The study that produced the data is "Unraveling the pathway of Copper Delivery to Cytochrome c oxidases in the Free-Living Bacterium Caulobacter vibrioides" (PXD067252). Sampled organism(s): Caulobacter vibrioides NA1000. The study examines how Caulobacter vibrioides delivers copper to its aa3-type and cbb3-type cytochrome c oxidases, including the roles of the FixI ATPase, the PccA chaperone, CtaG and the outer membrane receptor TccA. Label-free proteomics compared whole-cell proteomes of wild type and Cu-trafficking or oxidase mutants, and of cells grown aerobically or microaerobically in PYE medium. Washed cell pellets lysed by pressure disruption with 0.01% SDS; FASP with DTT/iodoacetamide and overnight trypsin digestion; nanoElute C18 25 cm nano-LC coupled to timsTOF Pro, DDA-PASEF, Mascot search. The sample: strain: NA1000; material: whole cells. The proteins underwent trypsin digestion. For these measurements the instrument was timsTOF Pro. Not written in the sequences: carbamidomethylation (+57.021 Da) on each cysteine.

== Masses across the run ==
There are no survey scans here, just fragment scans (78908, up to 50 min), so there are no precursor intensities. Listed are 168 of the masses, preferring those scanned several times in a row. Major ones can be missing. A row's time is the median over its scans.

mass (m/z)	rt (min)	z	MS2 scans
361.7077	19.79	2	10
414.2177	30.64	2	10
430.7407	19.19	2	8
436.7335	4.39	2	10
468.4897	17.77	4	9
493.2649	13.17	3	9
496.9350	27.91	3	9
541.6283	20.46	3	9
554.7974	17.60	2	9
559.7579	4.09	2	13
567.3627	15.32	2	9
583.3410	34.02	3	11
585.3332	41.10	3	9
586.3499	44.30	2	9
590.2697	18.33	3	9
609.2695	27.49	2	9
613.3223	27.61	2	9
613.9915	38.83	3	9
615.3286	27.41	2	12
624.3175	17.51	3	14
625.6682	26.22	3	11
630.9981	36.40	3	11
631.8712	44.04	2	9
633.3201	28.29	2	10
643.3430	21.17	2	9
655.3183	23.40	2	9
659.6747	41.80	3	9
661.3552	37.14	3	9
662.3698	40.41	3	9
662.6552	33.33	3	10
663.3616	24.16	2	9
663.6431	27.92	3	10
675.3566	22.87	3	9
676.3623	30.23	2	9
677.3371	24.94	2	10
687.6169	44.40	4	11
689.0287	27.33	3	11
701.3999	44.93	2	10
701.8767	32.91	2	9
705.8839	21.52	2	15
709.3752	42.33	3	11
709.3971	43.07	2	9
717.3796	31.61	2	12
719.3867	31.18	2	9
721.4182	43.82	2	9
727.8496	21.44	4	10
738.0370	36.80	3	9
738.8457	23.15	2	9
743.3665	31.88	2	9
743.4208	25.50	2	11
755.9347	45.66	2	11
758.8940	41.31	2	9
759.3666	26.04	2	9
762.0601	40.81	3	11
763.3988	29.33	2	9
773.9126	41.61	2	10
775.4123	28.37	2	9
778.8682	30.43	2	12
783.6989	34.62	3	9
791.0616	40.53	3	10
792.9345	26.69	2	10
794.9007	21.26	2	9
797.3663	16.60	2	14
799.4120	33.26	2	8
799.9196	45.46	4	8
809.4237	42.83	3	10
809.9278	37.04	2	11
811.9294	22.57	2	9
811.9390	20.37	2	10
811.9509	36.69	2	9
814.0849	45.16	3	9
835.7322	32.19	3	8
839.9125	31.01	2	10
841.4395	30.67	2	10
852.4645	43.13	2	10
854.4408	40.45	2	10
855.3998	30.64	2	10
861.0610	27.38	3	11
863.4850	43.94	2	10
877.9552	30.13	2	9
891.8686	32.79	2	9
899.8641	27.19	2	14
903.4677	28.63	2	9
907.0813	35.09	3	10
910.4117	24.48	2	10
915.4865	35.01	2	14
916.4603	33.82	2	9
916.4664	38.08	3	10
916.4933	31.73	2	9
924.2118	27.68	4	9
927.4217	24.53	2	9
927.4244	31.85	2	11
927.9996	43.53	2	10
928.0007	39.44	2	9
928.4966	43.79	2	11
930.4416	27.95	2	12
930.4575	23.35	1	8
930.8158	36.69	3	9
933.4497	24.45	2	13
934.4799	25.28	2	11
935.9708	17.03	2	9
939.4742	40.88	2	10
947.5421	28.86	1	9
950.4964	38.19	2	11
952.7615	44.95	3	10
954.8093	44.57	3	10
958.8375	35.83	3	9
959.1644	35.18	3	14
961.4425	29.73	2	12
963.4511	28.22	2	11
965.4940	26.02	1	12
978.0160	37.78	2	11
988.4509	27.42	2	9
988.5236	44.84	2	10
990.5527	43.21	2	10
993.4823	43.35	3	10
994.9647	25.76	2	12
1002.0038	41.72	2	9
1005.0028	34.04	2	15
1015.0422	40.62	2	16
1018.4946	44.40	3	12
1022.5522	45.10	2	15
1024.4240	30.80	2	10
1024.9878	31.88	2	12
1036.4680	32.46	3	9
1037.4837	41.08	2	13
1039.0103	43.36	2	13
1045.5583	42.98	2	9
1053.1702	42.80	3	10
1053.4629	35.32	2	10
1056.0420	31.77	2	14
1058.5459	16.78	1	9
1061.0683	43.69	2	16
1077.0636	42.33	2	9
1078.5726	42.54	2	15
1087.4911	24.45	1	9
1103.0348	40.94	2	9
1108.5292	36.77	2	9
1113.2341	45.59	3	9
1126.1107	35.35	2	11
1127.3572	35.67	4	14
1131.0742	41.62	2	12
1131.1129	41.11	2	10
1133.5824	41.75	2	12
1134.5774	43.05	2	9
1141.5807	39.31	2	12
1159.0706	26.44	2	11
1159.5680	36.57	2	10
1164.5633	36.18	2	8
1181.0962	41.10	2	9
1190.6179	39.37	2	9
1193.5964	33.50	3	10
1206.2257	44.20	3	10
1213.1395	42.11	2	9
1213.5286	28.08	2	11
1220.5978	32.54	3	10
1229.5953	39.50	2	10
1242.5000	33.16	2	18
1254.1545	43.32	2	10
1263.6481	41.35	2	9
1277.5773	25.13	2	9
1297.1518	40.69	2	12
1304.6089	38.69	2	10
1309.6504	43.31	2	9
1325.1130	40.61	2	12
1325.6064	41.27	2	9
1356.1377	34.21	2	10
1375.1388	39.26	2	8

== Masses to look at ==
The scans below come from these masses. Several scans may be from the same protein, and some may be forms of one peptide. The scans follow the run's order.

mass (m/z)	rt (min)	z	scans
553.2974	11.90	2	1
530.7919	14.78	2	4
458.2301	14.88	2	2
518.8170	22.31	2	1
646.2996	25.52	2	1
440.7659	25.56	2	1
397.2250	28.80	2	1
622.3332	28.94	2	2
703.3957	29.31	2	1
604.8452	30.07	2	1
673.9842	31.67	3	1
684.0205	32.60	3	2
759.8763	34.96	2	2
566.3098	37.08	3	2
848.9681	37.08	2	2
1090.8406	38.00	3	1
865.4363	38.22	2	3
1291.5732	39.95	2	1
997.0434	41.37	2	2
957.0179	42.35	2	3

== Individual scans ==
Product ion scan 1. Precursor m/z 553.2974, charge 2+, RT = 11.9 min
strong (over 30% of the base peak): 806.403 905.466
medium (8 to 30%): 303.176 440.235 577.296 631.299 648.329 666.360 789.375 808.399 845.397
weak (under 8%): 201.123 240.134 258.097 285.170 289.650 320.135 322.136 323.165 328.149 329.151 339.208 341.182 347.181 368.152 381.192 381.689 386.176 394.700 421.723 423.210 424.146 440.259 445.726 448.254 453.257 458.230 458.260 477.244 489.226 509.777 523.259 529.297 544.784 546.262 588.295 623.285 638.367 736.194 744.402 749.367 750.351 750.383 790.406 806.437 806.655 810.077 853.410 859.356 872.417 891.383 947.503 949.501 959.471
Matched peaks: {"y2+ +QR": 303.18, "y3+ +H": 440.24, "y4+ +H": 577.30, "y5+ +A": 648.33, "y6+ +T": 749.37, "y7+ +G": 806.40, "y8+ +V": 905.47, "y9++ +L": 509.78, "b2+ +SL": 201.12, "b5+ +VGT": 458.26, "b6+ +A": 529.30, "b7+ +H": 666.36, "y3-NH3+": 423.21, "y5-NH3+": 631.30, "y7-NH3+": 789.38, "y7-H2O++": 394.70, "b4-H2O+": 339.21, "parent-NH3++": 544.78}
Leading candidate: SLVGTAHHQR
Confidence: 99%

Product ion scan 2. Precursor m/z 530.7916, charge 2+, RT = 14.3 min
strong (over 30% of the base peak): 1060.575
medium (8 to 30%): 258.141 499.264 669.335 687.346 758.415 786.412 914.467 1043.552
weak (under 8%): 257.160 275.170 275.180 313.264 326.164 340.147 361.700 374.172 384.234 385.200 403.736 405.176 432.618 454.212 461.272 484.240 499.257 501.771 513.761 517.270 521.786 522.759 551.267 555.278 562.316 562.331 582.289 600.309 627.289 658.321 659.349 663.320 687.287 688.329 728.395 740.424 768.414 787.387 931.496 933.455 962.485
Matched peaks: {"y2+ +QK": 275.17, "y4+ +SV": 461.27, "y5+ +T": 562.32, "b4+": 384.23, "b5+ +D": 499.26, "b6+ +T": 600.31, "b7+ +S": 687.35, "b8+ +V": 786.41, "b9+ +Q": 914.47, "y2-H2O+": 257.16, "y2-NH3+": 258.14, "b6-H2O+": 582.29, "b7-H2O+": 669.34, "b8-NH3++": 385.20, "a7+": 659.35, "a8+": 758.42, "parent-H2O++": 521.79, "parent+": 1060.58}
Leading candidate: RGIGDTSVQK
Confidence: 99%

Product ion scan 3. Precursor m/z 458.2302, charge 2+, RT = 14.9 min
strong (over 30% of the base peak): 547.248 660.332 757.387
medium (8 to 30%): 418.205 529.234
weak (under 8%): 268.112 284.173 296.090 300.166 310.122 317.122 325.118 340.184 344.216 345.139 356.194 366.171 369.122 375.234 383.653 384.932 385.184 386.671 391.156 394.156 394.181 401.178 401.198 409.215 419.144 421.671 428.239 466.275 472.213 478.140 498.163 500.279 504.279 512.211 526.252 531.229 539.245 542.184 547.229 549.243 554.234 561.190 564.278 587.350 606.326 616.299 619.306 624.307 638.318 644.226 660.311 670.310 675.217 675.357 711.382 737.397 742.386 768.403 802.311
Matched peaks: {"y4+": 418.21, "y5+ +E": 547.25, "y6+ +I": 660.33, "y7+ +P": 757.39, "y4-NH3+": 401.18, "y5-H2O+": 529.23, "internal PIE": 340.18, "internal PIEGE": 526.25}
Leading candidate: SAPIEGEGR
Confidence: 99%

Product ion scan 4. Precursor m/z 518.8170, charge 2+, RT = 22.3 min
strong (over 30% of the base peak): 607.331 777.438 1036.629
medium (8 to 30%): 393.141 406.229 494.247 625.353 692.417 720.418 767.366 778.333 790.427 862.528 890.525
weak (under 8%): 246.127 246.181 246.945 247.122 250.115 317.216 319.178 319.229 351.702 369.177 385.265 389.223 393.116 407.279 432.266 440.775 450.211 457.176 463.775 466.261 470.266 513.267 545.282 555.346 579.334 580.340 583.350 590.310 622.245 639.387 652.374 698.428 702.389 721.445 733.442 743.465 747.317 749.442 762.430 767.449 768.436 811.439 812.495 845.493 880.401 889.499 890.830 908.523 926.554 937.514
Matched peaks: {"y3+ +GLK": 317.22, "y7+": 743.47, "b4+": 494.25, "b5+ +L": 607.33, "b6+ +I": 720.42, "b7+ +G": 777.44, "b7++": 389.22, "b8+ +L": 890.53, "b5-NH3+": 590.31, "b6-H2O++": 351.70, "a5+": 579.33, "a6+": 692.42, "a7+": 749.44, "a8+": 862.53, "parent+": 1036.63}
Leading candidate: RHAELIGLK
Confidence: 99%

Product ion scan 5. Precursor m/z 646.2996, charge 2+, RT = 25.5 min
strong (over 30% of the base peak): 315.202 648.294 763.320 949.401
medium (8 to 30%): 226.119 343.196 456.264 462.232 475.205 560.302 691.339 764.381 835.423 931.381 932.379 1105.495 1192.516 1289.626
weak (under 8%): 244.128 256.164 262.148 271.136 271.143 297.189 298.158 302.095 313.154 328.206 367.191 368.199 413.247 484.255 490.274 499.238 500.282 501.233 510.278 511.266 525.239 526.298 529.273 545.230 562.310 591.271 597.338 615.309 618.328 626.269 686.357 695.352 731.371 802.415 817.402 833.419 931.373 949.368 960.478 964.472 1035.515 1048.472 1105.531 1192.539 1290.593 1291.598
Matched peaks: {"y2+ +SR": 262.15, "y4+ +AE": 462.23, "y5+ +E": 591.27, "y6+ +G": 648.29, "y7+ +D": 763.32, "y8+ +W": 949.40, "y8++": 475.21, "y9+ +V": 1048.47, "y10+ +G": 1105.50, "y11+ +S": 1192.52, "b3+ +VSG": 244.13, "b4+ +V": 343.20, "b5+ +W": 529.27, "y8-H2O+": 931.38, "y8-NH3+": 932.38, "b3-H2O+": 226.12, "b5-H2O+": 511.27, "a4+": 315.20, "internal DGE": 302.10}
Leading candidate: VSGVWDGEAESR
Confidence: 99%

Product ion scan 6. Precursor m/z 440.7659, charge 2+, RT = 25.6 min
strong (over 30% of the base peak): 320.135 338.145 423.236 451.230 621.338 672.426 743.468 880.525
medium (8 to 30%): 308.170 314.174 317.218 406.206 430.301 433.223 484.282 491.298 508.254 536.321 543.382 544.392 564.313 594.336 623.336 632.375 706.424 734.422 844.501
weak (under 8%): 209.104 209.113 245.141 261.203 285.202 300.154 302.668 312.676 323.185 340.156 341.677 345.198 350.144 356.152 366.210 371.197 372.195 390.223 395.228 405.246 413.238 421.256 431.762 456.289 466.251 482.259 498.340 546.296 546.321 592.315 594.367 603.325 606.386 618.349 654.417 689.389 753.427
Relative to scan 4, the neutral mass is about 156.10 Da lighter. The peaks in common include scan 4's y3+ and y7+. Shifted by that mass: that scan's b4+ to 338.15 (b3+ here), b5+ to 451.23 (b4+ here), b6+ to 564.31 (b5+ here), b7+ to 621.34 (b6+ here), b8+ to 734.42 (b7+ here).
Matched peaks: {"y3+ +GLK": 317.22, "y4+ +I": 430.30, "y5+ +L": 543.38, "y6+ +E": 672.43, "y7+ +A": 743.47, "b2+ +HA": 209.10, "b3+ +E": 338.15, "b4+ +L": 451.23, "b5+ +I": 564.31, "b6+ +G": 621.34, "b7+ +L": 734.42, "y6-H2O+": 654.42, "b3-H2O+": 320.14, "b4-H2O+": 433.22, "b5-H2O+": 546.30, "b6-H2O+": 603.33, "a4+": 423.24, "a5+": 536.32, "a7+": 706.42, "parent-H2O++": 431.76, "parent+": 880.53, "internal AEL": 314.17, "internal ELIG": 413.24}
Leading candidate: HAELIGLK
Confidence: 99%

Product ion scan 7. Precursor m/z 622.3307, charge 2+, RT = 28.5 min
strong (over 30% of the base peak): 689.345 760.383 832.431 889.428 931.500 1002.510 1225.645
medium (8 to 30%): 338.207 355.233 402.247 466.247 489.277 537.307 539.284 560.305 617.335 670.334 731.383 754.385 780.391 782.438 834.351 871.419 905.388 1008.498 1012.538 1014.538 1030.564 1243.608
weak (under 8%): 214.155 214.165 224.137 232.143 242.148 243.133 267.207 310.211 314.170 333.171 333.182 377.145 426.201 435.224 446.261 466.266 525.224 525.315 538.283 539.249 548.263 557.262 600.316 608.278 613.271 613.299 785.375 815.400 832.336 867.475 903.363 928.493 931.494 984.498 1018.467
Matched peaks: {"y3+ +DAK": 333.18, "y4+ +I": 446.26, "y5+ +N": 560.31, "y6+ +E": 689.35, "y7+ +A": 760.38, "y8+ +E": 889.43, "y9+ +I": 1002.51, "b2+ +QL": 242.15, "b3+ +I": 355.23, "y8-H2O+": 871.42, "y9-H2O+": 984.50, "b2-H2O+": 224.14, "b3-NH3+": 338.21, "b4-H2O+": 466.27, "b5-H2O+": 537.31, "b5-NH3+": 538.28, "b7-H2O+": 780.39, "b9-H2O+": 1008.50, "a2+": 214.16, "internal IEA": 314.17}
Leading candidate: QLIEAENIDAK
Confidence: 99%
Probable second peptide in the scan: VLVVTNQSGIGR/2 at m/z 621.86, with y2+ 232.14, y4+ 402.25, y5+ 489.28, y6+ 617.34, y7+ 731.38, y8+ 832.43, y9+ 931.49, y10+ 1030.56

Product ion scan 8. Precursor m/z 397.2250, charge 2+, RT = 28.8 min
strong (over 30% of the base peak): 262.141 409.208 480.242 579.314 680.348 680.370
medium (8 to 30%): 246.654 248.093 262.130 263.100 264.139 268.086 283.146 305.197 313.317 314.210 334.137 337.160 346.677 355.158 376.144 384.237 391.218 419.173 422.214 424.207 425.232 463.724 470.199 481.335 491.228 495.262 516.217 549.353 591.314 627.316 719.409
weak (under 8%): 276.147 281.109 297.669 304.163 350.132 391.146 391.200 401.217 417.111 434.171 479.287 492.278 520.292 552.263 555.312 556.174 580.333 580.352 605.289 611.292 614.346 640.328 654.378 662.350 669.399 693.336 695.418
Matched peaks: {"y2+ +DK": 262.14, "y3+ +F": 409.21, "y4+ +A": 480.24, "y5+ +V": 579.31, "y6+ +T": 680.37, "b3+ +LTV": 314.21, "y3-H2O+": 391.20, "y6-H2O+": 662.35}
Leading candidate: LTVAFDK
Confidence: 99%

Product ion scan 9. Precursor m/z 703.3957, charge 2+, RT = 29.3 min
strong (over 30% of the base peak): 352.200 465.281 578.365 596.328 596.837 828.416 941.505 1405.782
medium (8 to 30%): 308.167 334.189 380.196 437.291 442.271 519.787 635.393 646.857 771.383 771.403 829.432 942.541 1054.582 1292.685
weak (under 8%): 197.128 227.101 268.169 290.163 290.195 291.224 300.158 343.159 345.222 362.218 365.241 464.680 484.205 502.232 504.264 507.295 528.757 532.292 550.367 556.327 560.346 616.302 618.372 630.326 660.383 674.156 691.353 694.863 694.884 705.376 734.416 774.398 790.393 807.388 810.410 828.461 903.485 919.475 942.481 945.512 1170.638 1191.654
Matched peaks: {"y3+ +GLR": 345.22, "y7+": 771.40, "y8+ +G": 828.42, "y9+ +I": 941.51, "y10+ +I": 1054.58, "y11+ +H": 1191.65, "y11++": 596.33, "y12+ +T": 1292.69, "y12++": 646.86, "b3+ +ITH": 352.20, "b4+ +I": 465.28, "b5+ +I": 578.37, "b6+ +G": 635.39, "y8-H2O+": 810.41, "b2-H2O+": 197.13, "b3-H2O+": 334.19, "b5-H2O+": 560.35, "a5+": 550.37, "parent-NH3++": 694.88, "parent+": 1405.78, "internal PE": 227.10, "internal EGL": 300.16, "internal PEAEG": 484.21}
Leading candidate: ITHIIGPEAEGLR
Confidence: 99%

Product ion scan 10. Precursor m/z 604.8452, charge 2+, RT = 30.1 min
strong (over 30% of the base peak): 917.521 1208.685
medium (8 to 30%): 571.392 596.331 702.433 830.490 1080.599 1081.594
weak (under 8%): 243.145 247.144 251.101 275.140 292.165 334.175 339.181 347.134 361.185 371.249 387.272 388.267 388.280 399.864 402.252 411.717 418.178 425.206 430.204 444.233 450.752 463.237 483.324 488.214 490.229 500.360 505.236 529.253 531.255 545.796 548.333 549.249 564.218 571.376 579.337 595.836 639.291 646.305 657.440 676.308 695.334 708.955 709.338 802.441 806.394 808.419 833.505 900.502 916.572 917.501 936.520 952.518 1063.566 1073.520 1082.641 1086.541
Matched peaks: {"y3+ +LVR": 387.27, "y4+ +I": 500.36, "y5+ +A": 571.39, "y6+ +M": 702.43, "y7+ +Q": 830.49, "y8+ +S": 917.52, "y9+ +Y": 1080.60, "b2+ +KY": 292.17, "b6+": 709.34, "b7++ +I": 411.72, "y4-NH3+": 483.32, "y8-NH3+": 900.50, "y8-NH3++": 450.75, "y9-NH3+": 1063.57, "b2-NH3+": 275.14, "b3-H2O+": 361.19, "b4-NH3+": 490.23, "b8-H2O+": 917.50, "parent-H2O++": 595.84, "parent-NH3++": 596.33, "parent+": 1208.69, "internal YS": 251.10, "internal SQMA": 418.18, "y9+ isotope": 1081.59}
Leading candidate: KYSQMAILVR
Confidence: 99%

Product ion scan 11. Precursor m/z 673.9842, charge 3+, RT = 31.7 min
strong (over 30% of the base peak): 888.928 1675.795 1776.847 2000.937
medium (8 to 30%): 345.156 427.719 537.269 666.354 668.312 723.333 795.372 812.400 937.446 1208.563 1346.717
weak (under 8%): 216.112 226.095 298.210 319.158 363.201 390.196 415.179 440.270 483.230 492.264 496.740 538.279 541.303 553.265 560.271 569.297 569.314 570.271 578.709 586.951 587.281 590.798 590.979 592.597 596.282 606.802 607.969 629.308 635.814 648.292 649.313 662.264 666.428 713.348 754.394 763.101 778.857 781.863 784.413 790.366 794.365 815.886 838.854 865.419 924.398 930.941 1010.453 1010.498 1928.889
Matched peaks: {"y3+ +N[Deamidated]GK": 319.16, "y4+ +A": 390.20, "y5+ +F": 537.27, "y7+ +GE": 723.33, "y8+ +A": 794.37, "y10+ +SE": 1010.45, "y12+ +PT": 1208.56, "y16+": 1675.80, "y17+ +T": 1776.85, "y17++": 888.93, "b3+ +GWT": 345.16, "b6+ +PDR": 713.35, "b7+ +V": 812.40, "b9+ +PT": 1010.50, "b12++ +SEA": 649.31, "b15++ +GEF": 815.89, "y6-H2O+": 648.29, "b2-H2O+": 226.10, "b7-NH3+": 795.37, "a2+": 216.11, "a7+": 784.41, "parent-NH3+++": 668.31, "internal PDRVPT": 666.35}
Leading candidate: GWTPDRVPTSEAGEFAN[Deamidated]GK
Confidence: 95%

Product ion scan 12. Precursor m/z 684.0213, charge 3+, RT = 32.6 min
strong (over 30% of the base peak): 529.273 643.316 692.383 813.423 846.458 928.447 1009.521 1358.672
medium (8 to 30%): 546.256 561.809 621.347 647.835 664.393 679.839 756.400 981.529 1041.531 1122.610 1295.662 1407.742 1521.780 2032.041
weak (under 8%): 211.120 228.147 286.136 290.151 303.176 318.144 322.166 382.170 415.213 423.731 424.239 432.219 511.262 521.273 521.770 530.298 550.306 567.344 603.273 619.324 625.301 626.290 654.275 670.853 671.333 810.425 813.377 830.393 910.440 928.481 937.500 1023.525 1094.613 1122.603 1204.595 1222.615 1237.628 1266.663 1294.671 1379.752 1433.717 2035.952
Matched peaks: {"y2+ +QR": 303.18, "y3+ +E": 432.22, "y4+ +P": 529.27, "y5+ +N": 643.32, "y5++": 322.17, "y6+ +L": 756.40, "y7+ +G": 813.42, "y8+ +D": 928.45, "y9+ +L": 1041.53, "y9++": 521.27, "y10+ +Y": 1204.60, "y12+ +PG": 1358.67, "y12++": 679.84, "b2+ +AR": 228.15, "b6+": 550.31, "b7+ +A": 621.35, "b8+ +A": 692.38, "b10+ +PG": 846.46, "b10++": 423.73, "b11+ +Y": 1009.52, "b12+ +L": 1122.60, "b12++": 561.81, "b13+ +D": 1237.63, "b13++": 619.32, "b14+ +G": 1294.67, "b14++": 647.84, "b15+ +L": 1407.74, "b16+ +N": 1521.78, "y4-H2O+": 511.26, "y5-H2O+": 625.30, "y5-NH3+": 626.29, "y8-H2O+": 910.44, "y9-H2O+": 1023.53, "y12-NH3++": 671.33, "b2-NH3+": 211.12, "b10-NH3++": 415.21, "a8+": 664.39, "a11+": 981.53, "a12+": 1094.61, "a14+": 1266.66, "a15+": 1379.75, "internal PGY": 318.14, "internal PGYLD": 546.26}
Leading candidate: ARPPAGAAPGYLDGLNPEQR
Confidence: 99%

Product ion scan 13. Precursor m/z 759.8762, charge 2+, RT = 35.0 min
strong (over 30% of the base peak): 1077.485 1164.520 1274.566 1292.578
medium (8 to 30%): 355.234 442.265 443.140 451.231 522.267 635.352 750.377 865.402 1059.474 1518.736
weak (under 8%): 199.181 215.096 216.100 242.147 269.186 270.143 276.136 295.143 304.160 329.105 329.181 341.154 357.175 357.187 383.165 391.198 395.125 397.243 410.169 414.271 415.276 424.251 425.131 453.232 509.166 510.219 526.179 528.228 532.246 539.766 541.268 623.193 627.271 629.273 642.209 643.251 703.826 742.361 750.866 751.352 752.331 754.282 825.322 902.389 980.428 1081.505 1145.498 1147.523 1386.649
Matched peaks: {"y2+ +ER": 304.16, "y3+ +F": 451.23, "y4+ +A": 522.27, "y5+ +L": 635.35, "y6+ +D": 750.38, "y7+ +D": 865.40, "y8+ +D": 980.43, "y9+ +P": 1077.49, "y10+ +S": 1164.52, "y11+ +Q": 1292.58, "b3+ +LIQ": 355.23, "b4+ +S": 442.27, "y9-H2O+": 1059.47, "y11-H2O+": 1274.57, "b4-H2O+": 424.25, "a2+": 199.18, "a4+": 414.27, "parent-H2O++": 750.87, "parent-NH3++": 751.35, "parent+": 1518.74, "internal IQS": 329.18, "internal PDDD": 443.14}
Leading candidate: LIQSPDDDLAFER
Confidence: 99%

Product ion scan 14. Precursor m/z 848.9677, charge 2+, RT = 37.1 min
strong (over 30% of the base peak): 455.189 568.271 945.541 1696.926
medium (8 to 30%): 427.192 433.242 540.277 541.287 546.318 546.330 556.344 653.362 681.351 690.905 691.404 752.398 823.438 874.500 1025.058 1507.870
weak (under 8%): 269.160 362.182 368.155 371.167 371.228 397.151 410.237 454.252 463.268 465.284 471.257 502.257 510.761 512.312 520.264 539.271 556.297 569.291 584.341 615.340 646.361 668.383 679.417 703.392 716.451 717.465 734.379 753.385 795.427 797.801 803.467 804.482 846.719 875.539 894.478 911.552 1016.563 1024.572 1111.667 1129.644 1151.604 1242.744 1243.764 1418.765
Matched peaks: {"y4+": 433.24, "y5+ +I": 546.33, "y8+ +SGL": 803.47, "y9+ +A": 874.50, "y10+ +A": 945.54, "y11+ +A": 1016.56, "y12+ +L": 1129.64, "y13+ +I": 1242.74, "b4+": 455.19, "b5+ +I": 568.27, "b6+ +L": 681.35, "b7+ +A": 752.40, "b8+ +A": 823.44, "b9+ +A": 894.48, "b12+ +SGL": 1151.60, "y12-H2O+": 1111.67, "b7-H2O+": 734.38, "b11-H2O++": 510.76, "b15-H2O+": 1418.77, "a4+": 427.19, "a5+": 540.28, "a6+": 653.36, "parent+": 1696.93, "internal TEH": 368.16, "internal SGLI": 371.23}
Leading candidate: STEHILAAASGLITANK
Confidence: 99%

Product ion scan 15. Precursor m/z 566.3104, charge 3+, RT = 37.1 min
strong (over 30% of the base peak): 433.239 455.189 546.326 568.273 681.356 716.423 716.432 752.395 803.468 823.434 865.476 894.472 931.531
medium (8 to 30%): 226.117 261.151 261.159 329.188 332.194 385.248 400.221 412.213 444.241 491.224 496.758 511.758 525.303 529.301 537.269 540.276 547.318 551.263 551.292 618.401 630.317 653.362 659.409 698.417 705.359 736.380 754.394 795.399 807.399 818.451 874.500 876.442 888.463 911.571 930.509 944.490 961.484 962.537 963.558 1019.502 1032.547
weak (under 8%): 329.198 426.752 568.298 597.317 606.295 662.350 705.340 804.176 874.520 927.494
The same neutral mass as scan 14, at another charge and at about the same time. Shared peaks include scan 14's b6+, b7+, b8+, b9+, y4+, y5+, y8+ and y9+.
Matched peaks: {"y2+ +NK": 261.16, "y3+ +A": 332.19, "y4+ +T": 433.24, "y5+ +I": 546.33, "y6+ +L": 659.41, "y7+ +G": 716.43, "y8+ +S": 803.47, "y9+ +A": 874.50, "b4+": 455.19, "b5+ +I": 568.27, "b6+ +L": 681.36, "b7+ +A": 752.40, "b8+ +A": 823.43, "b9+ +A": 894.47, "y5-NH3+": 529.30, "y7-H2O+": 698.42, "a5+": 540.28, "a6+": 653.36, "internal GLIT": 385.25, "internal ITAN": 400.22}
Leading candidate: STEHILAAASGLITANK
Confidence: 99%

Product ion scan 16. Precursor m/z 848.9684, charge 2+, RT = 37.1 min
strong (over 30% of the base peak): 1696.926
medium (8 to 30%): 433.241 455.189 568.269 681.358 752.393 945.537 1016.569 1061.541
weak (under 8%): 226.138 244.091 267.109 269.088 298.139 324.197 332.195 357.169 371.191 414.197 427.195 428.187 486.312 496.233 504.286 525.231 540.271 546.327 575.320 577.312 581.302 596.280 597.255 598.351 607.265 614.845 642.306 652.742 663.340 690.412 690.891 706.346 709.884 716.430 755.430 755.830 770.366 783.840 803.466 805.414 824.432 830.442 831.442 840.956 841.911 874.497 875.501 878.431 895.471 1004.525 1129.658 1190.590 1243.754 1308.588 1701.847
The same precursor as scan 14 and at about the same time. The peaks in common include that scan's b7+, y4+, y5+, y8+, y9+, y10+, y11+ and y12+.
Matched peaks: {"y3+ +ANK": 332.20, "y4+ +T": 433.24, "y5+ +I": 546.33, "y7+ +GL": 716.43, "y8+ +S": 803.47, "y9+ +A": 874.50, "y10+ +A": 945.54, "y11+ +A": 1016.57, "y12+ +L": 1129.66, "y14++ +HI": 690.41, "b4+": 455.19, "b5+ +I": 568.27, "b6+ +L": 681.36, "b7+ +A": 752.39, "b6-H2O+": 663.34, "b8-H2O+": 805.41, "b15-H2O++": 709.88, "a4+": 427.20, "parent+": 1696.93}
Leading candidate: STEHILAAASGLITANK
Confidence: 99%

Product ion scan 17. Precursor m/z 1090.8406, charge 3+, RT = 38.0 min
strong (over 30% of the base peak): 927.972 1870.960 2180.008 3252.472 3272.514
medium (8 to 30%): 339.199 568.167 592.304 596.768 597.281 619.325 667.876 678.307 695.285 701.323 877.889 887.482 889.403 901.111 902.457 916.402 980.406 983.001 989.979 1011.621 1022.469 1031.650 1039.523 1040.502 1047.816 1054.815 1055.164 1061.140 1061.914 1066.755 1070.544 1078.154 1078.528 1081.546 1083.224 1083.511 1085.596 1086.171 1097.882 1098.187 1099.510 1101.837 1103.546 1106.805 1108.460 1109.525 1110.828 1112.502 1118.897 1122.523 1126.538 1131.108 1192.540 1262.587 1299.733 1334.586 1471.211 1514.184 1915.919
Matched peaks: {"y6+": 592.30, "y13+": 1192.54, "y13++": 596.77, "y14++ +Y": 678.31, "b18+": 1915.92}
Leading candidate: FVDELPIAHVDAASETGYYGGGPGM[Oxidation]QSTAASR
Confidence: 60%

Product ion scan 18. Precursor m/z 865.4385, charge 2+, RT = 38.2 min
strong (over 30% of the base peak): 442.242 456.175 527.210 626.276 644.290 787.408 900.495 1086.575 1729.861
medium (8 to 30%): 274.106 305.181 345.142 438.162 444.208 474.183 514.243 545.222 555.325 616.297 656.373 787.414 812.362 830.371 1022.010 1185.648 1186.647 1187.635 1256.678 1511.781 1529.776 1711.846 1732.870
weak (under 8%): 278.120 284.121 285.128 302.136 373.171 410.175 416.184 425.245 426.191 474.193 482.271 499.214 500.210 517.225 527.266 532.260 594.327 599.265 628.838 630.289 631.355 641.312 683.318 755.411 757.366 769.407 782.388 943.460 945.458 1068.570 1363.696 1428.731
Matched peaks: {"y3+ +SAK": 305.18, "y4+ +H": 442.24, "y5+ +L": 555.33, "y6+ +T": 656.37, "y7+ +M": 787.41, "y8+ +I": 900.50, "y9+ +W": 1086.58, "y10+ +V": 1185.65, "y11+ +A": 1256.68, "y11++": 628.84, "y13+ +GD": 1428.73, "y14+ +T": 1529.78, "b3+ +EAT": 302.14, "b5+ +GD": 474.18, "b6+ +A": 545.22, "b7+ +V": 644.29, "b8+ +W": 830.37, "b9+ +I": 943.46, "y7-H2O+": 769.41, "y9-H2O+": 1068.57, "y14-H2O+": 1511.78, "b3-H2O+": 284.12, "b5-H2O+": 456.18, "b6-H2O+": 527.21, "b7-H2O+": 626.28, "b8-H2O+": 812.36, "a6+": 517.23, "a7+": 616.30, "parent+": 1729.86, "internal TGD": 274.11, "internal ATGD": 345.14, "internal WIMT": 532.26, "y10+ isotope": 1186.65}
Leading candidate: EATGDAVWIMTLHSAK
Confidence: 99%

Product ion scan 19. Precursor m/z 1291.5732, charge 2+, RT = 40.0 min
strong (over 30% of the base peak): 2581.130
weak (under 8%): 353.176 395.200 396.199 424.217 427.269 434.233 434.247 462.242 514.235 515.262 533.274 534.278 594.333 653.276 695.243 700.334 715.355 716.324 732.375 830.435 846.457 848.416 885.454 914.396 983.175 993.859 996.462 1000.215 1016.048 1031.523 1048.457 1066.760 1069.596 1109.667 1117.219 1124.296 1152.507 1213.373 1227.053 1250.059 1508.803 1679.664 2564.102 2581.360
Matched peaks: none made
Leading candidate: unknown

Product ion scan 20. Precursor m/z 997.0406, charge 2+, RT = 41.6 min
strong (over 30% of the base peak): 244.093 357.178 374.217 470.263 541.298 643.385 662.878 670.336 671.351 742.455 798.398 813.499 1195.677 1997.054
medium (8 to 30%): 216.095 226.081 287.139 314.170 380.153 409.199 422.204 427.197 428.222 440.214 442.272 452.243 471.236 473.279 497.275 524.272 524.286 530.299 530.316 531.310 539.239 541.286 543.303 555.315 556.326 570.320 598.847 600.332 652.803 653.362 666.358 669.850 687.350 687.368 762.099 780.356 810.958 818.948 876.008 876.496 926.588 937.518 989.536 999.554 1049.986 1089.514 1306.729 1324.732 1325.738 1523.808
Matched peaks: {"y3+ +QAR": 374.22, "y4+ +V": 473.28, "y5+ +G": 530.30, "y6+ +L": 643.39, "y7+ +V": 742.46, "y8+ +A": 813.50, "y9+ +L": 926.59, "y12+ +PGD": 1195.68, "y15+ +AEQ": 1523.81, "y16++ +L": 818.95, "b2+ +DQ": 244.09, "b3+ +I": 357.18, "b4+ +L": 470.26, "b5+ +A": 541.30, "b6+ +E": 670.34, "b7+ +Q": 798.40, "y13-NH3+": 1306.73, "y13-H2O++": 653.36, "b2-H2O+": 226.08, "b4-H2O+": 452.24, "b5-NH3+": 524.27, "a2+": 216.10, "internal LAE": 314.17}
Leading candidate: DQILAEQPGDLAVLGVQAR
Confidence: 99%

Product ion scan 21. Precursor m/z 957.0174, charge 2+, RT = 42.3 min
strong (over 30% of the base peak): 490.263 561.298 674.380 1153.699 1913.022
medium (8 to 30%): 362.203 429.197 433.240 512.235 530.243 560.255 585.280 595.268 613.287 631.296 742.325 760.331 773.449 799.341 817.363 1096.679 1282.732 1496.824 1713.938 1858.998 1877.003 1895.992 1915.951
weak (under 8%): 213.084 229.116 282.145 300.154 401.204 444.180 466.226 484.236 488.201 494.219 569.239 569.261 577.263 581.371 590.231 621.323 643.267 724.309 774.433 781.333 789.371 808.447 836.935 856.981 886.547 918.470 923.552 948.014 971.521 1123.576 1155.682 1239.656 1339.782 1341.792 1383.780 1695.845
Matched peaks: {"y4+": 362.20, "y5+ +A": 433.24, "y6+ +G": 490.26, "y7+ +A": 561.30, "y8+ +L": 674.38, "y9+ +V": 773.45, "y10+ +L": 886.55, "y12+ +PL": 1096.68, "y13+ +G": 1153.70, "y14+ +E": 1282.73, "y15+ +T": 1383.78, "y18++ +VET": 856.98, "b3+ +EAV": 300.15, "b4+ +E": 429.20, "b5+ +T": 530.24, "b6+ +T": 631.30, "b7+ +E": 760.33, "b8+ +G": 817.36, "b12+": 1239.66, "b3-H2O+": 282.15, "b5-H2O+": 512.24, "b6-H2O+": 613.29, "b7-H2O+": 742.33, "b8-H2O+": 799.34, "a4+": 401.20, "parent-H2O++": 948.01, "parent+": 1913.02, "internal VE": 229.12}
Leading candidate: EAVETTEGPLLVLAGAGTGK
Confidence: 99%

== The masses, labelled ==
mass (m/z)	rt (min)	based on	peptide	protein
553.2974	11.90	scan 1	SLVGTAHHQR	uvrD
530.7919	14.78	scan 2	RGIGDTSVQK	uvrD
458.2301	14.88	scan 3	SAPIEGEGR	uvrD
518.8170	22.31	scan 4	RHAELIGLK	uvrD
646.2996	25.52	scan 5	VSGVWDGEAESR	uvrD
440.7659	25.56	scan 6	HAELIGLK	uvrD
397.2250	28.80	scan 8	LTVAFDK	uvrD
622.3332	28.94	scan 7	QLIEAENIDAK	uvrD
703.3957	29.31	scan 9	ITHIIGPEAEGLR	uvrD
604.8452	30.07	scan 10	KYSQMAILVR	uvrD
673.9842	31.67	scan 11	GWTPDRVPTSEAGEFAN[Deamidated]GK	uvrD
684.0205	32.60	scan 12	ARPPAGAAPGYLDGLNPEQR	uvrD
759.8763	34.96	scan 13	LIQSPDDDLAFER	uvrD
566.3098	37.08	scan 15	STEHILAAASGLITANK	uvrD
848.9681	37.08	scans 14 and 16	STEHILAAASGLITANK	uvrD
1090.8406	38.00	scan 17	FVDELPIAHVDAASETGYYGGGPGM[Oxidation]QSTAASR (uncertain)	uvrD, if the peptide is right
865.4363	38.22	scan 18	EATGDAVWIMTLHSAK	uvrD
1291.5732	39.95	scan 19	not assigned	-
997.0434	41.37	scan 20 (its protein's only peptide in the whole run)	DQILAEQPGDLAVLGVQAR	Putative DNA-binding domain-containing protein (A0A0H3CBZ9) (rests on one peptide)
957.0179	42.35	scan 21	EAVETTEGPLLVLAGAGTGK	uvrD

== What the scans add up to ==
- Scans 1, 2, 3, 4, 5, 6, 7, 8, 9, 10, 11, 12, 13, 14, 15, 16, 18 and 21: 16 peptides of DNA 3'-5' helicase (uvrD, A0A0H3C7U0). These scans cover residues 29-68, 107-119, 134-142, 159-169, 187-205, 321-337, 356-367, 382-391, 433-445, 452-461, 506-515, 574-589, 741-749 and 785-791 of its 805 residues. Scan 17 may belong here too.